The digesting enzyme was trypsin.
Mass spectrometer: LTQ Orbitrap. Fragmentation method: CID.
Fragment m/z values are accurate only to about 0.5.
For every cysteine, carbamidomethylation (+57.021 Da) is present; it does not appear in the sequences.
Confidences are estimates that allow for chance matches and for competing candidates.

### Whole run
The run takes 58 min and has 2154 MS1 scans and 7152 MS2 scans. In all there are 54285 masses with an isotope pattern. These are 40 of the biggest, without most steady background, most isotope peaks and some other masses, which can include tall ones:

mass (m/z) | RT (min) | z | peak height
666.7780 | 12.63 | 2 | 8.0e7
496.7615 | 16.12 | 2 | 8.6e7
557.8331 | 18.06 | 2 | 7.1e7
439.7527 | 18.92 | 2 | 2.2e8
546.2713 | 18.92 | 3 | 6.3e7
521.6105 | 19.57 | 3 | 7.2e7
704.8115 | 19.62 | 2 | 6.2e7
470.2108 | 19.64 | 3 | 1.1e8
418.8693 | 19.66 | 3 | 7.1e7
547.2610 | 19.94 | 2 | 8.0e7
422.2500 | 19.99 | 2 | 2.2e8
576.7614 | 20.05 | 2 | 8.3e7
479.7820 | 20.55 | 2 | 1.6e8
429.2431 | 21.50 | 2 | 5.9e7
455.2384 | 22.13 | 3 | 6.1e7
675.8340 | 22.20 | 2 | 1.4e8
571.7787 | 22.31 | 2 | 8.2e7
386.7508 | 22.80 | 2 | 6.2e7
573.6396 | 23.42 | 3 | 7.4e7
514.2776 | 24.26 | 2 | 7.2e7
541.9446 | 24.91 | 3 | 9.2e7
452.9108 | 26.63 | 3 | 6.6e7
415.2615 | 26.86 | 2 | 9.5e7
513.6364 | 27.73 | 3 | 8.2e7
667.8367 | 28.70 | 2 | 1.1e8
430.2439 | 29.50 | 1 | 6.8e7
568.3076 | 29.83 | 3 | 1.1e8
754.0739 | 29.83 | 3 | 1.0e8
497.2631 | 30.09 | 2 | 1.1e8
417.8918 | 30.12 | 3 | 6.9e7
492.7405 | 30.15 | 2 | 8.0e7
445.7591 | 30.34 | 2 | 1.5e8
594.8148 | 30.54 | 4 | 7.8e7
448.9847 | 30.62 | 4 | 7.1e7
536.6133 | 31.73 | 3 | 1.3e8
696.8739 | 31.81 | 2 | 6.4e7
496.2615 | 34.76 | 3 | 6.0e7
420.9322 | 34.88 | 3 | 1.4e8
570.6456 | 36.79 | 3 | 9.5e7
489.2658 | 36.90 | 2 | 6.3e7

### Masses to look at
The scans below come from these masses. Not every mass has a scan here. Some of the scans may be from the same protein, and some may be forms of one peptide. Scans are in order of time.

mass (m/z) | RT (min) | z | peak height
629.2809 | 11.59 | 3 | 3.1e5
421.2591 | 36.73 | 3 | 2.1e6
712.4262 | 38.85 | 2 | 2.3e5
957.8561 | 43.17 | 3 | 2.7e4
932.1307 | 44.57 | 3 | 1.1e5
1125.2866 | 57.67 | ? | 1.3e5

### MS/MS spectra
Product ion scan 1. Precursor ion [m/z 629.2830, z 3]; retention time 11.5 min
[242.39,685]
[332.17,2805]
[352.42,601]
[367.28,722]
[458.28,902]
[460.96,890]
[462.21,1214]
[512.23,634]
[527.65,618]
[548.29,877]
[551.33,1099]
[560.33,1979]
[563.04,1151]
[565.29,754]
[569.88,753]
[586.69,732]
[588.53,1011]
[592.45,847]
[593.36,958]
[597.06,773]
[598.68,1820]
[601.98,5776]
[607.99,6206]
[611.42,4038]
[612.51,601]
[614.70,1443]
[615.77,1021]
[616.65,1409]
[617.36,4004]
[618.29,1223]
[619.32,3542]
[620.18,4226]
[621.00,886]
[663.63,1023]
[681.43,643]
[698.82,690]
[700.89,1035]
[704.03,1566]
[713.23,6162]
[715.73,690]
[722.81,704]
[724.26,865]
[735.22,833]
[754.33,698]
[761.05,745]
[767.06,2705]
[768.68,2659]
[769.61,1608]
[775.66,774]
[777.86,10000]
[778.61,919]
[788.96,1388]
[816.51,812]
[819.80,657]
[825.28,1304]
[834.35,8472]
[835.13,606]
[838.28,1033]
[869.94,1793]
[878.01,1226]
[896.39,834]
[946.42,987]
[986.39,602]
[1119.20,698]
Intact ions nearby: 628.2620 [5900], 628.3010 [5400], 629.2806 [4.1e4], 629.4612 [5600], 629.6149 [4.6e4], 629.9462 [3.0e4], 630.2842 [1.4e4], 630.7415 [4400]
Fragment assignments:
588.53 y5
352.42 y6++ +D
663.63 y12++
869.94 y16++
592.45 b11++
332.17 y3 or b3
777.86 y14++ or b14++
Sequences that fit: {"FIADNGGM(+15.99)VDM(+15.99)DQKQGK": "30%", "anything else": "70%"}

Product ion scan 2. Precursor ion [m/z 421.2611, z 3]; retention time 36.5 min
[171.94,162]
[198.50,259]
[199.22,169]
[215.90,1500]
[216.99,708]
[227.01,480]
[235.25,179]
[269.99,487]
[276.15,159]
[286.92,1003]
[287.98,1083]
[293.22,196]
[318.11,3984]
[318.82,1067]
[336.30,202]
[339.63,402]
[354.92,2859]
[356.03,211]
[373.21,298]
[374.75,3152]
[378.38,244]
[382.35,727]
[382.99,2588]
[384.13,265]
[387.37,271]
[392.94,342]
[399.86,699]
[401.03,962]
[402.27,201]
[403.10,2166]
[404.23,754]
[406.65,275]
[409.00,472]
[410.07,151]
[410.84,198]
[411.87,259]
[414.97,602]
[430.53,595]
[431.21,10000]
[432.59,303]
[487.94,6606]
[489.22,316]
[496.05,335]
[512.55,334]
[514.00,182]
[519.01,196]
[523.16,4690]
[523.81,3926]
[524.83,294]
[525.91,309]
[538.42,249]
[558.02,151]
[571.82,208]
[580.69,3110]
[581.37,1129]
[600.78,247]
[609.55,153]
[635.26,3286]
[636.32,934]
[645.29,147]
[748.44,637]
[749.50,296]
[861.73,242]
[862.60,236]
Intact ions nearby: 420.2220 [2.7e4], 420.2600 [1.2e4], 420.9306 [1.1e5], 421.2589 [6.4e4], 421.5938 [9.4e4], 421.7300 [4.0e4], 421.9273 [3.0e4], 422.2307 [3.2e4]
Fragment assignments: -
Sequences that fit: unidentified

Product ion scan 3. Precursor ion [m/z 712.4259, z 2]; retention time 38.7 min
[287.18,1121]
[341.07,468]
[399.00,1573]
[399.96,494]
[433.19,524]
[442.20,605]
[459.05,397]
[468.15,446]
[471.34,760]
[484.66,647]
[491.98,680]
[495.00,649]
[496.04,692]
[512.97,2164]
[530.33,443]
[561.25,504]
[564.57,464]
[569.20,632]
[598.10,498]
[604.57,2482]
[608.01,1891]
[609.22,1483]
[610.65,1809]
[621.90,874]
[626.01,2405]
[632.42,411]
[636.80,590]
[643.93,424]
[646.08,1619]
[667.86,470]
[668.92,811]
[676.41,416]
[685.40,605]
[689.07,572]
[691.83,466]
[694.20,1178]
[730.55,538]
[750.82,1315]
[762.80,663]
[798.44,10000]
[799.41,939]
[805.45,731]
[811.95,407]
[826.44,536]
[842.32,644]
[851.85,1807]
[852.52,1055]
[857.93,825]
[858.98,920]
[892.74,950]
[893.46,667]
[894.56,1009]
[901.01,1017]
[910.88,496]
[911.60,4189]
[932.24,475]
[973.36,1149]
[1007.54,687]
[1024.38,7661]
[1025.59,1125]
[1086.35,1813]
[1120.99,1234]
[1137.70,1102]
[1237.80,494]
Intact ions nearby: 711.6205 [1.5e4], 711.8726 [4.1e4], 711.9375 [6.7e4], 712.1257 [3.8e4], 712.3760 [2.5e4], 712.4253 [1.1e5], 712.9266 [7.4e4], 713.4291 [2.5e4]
Fragment assignments: -
Sequences that fit: no reliable match

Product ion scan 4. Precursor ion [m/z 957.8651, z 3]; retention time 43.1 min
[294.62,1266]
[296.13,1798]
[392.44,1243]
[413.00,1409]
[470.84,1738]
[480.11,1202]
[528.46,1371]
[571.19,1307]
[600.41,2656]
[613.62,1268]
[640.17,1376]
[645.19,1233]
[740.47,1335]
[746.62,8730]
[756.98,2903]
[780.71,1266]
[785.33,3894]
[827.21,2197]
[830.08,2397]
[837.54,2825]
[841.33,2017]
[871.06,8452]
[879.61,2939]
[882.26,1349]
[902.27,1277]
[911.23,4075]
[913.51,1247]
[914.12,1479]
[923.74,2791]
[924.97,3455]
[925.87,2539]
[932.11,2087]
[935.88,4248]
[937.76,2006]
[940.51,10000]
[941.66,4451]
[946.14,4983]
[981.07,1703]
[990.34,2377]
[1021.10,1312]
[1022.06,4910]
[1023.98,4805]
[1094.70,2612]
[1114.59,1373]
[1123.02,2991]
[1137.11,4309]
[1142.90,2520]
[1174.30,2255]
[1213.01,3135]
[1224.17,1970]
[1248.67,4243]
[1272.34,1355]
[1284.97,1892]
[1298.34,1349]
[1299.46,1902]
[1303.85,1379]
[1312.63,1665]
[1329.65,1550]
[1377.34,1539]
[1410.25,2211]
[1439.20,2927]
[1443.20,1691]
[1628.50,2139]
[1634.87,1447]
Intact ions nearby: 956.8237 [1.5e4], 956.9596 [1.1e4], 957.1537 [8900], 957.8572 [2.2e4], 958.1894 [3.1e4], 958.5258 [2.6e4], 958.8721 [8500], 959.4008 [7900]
Fragment assignments:
645.19 y5
740.47 y13++
1021.10 b21++
1114.59 b22++ +W
1634.87 y15-NH3
837.54 b8-NH3
871.06 b18-H2O++
Sequences that fit: {"SVDAQKPKPAVVTAPAVVGPQWELEVR": "40%", "anything else": "60%"}

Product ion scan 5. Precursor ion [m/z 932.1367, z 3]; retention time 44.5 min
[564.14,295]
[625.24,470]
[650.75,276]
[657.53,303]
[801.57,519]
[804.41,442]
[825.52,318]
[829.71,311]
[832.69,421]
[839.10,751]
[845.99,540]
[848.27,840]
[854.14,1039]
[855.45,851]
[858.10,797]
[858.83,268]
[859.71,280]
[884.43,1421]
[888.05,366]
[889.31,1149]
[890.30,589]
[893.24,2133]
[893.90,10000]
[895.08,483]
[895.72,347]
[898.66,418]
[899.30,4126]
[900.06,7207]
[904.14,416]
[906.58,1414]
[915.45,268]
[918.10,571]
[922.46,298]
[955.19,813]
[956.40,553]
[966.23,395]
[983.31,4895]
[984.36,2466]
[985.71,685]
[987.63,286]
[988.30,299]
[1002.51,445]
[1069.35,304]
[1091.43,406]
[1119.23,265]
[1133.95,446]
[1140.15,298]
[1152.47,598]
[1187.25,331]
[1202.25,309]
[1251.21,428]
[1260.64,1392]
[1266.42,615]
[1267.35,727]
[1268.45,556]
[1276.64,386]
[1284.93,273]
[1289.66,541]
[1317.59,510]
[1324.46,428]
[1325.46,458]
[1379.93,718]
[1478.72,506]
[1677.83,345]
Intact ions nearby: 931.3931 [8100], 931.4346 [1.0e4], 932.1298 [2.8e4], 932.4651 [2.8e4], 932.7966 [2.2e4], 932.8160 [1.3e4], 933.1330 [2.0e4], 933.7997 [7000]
Fragment assignments:
839.10 b7
955.19 a9
906.58 y17++ or b18++
983.31 y8 or b9
Sequences that fit: {"M(+15.99)KIGVM(+15.99)FGSPETTTGGNALKFYASVR": "25%", "anything else": "75%"}

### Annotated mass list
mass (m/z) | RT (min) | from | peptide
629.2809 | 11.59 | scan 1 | FIADNGGM(+15.99)VDM(+15.99)DQKQGK (only a guess)
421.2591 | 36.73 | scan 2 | unknown
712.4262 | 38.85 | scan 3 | unknown
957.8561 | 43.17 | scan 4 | SVDAQKPKPAVVTAPAVVGPQWELEVR (only a guess)
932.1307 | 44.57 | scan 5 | M(+15.99)KIGVM(+15.99)FGSPETTTGGNALKFYASVR (only a guess)
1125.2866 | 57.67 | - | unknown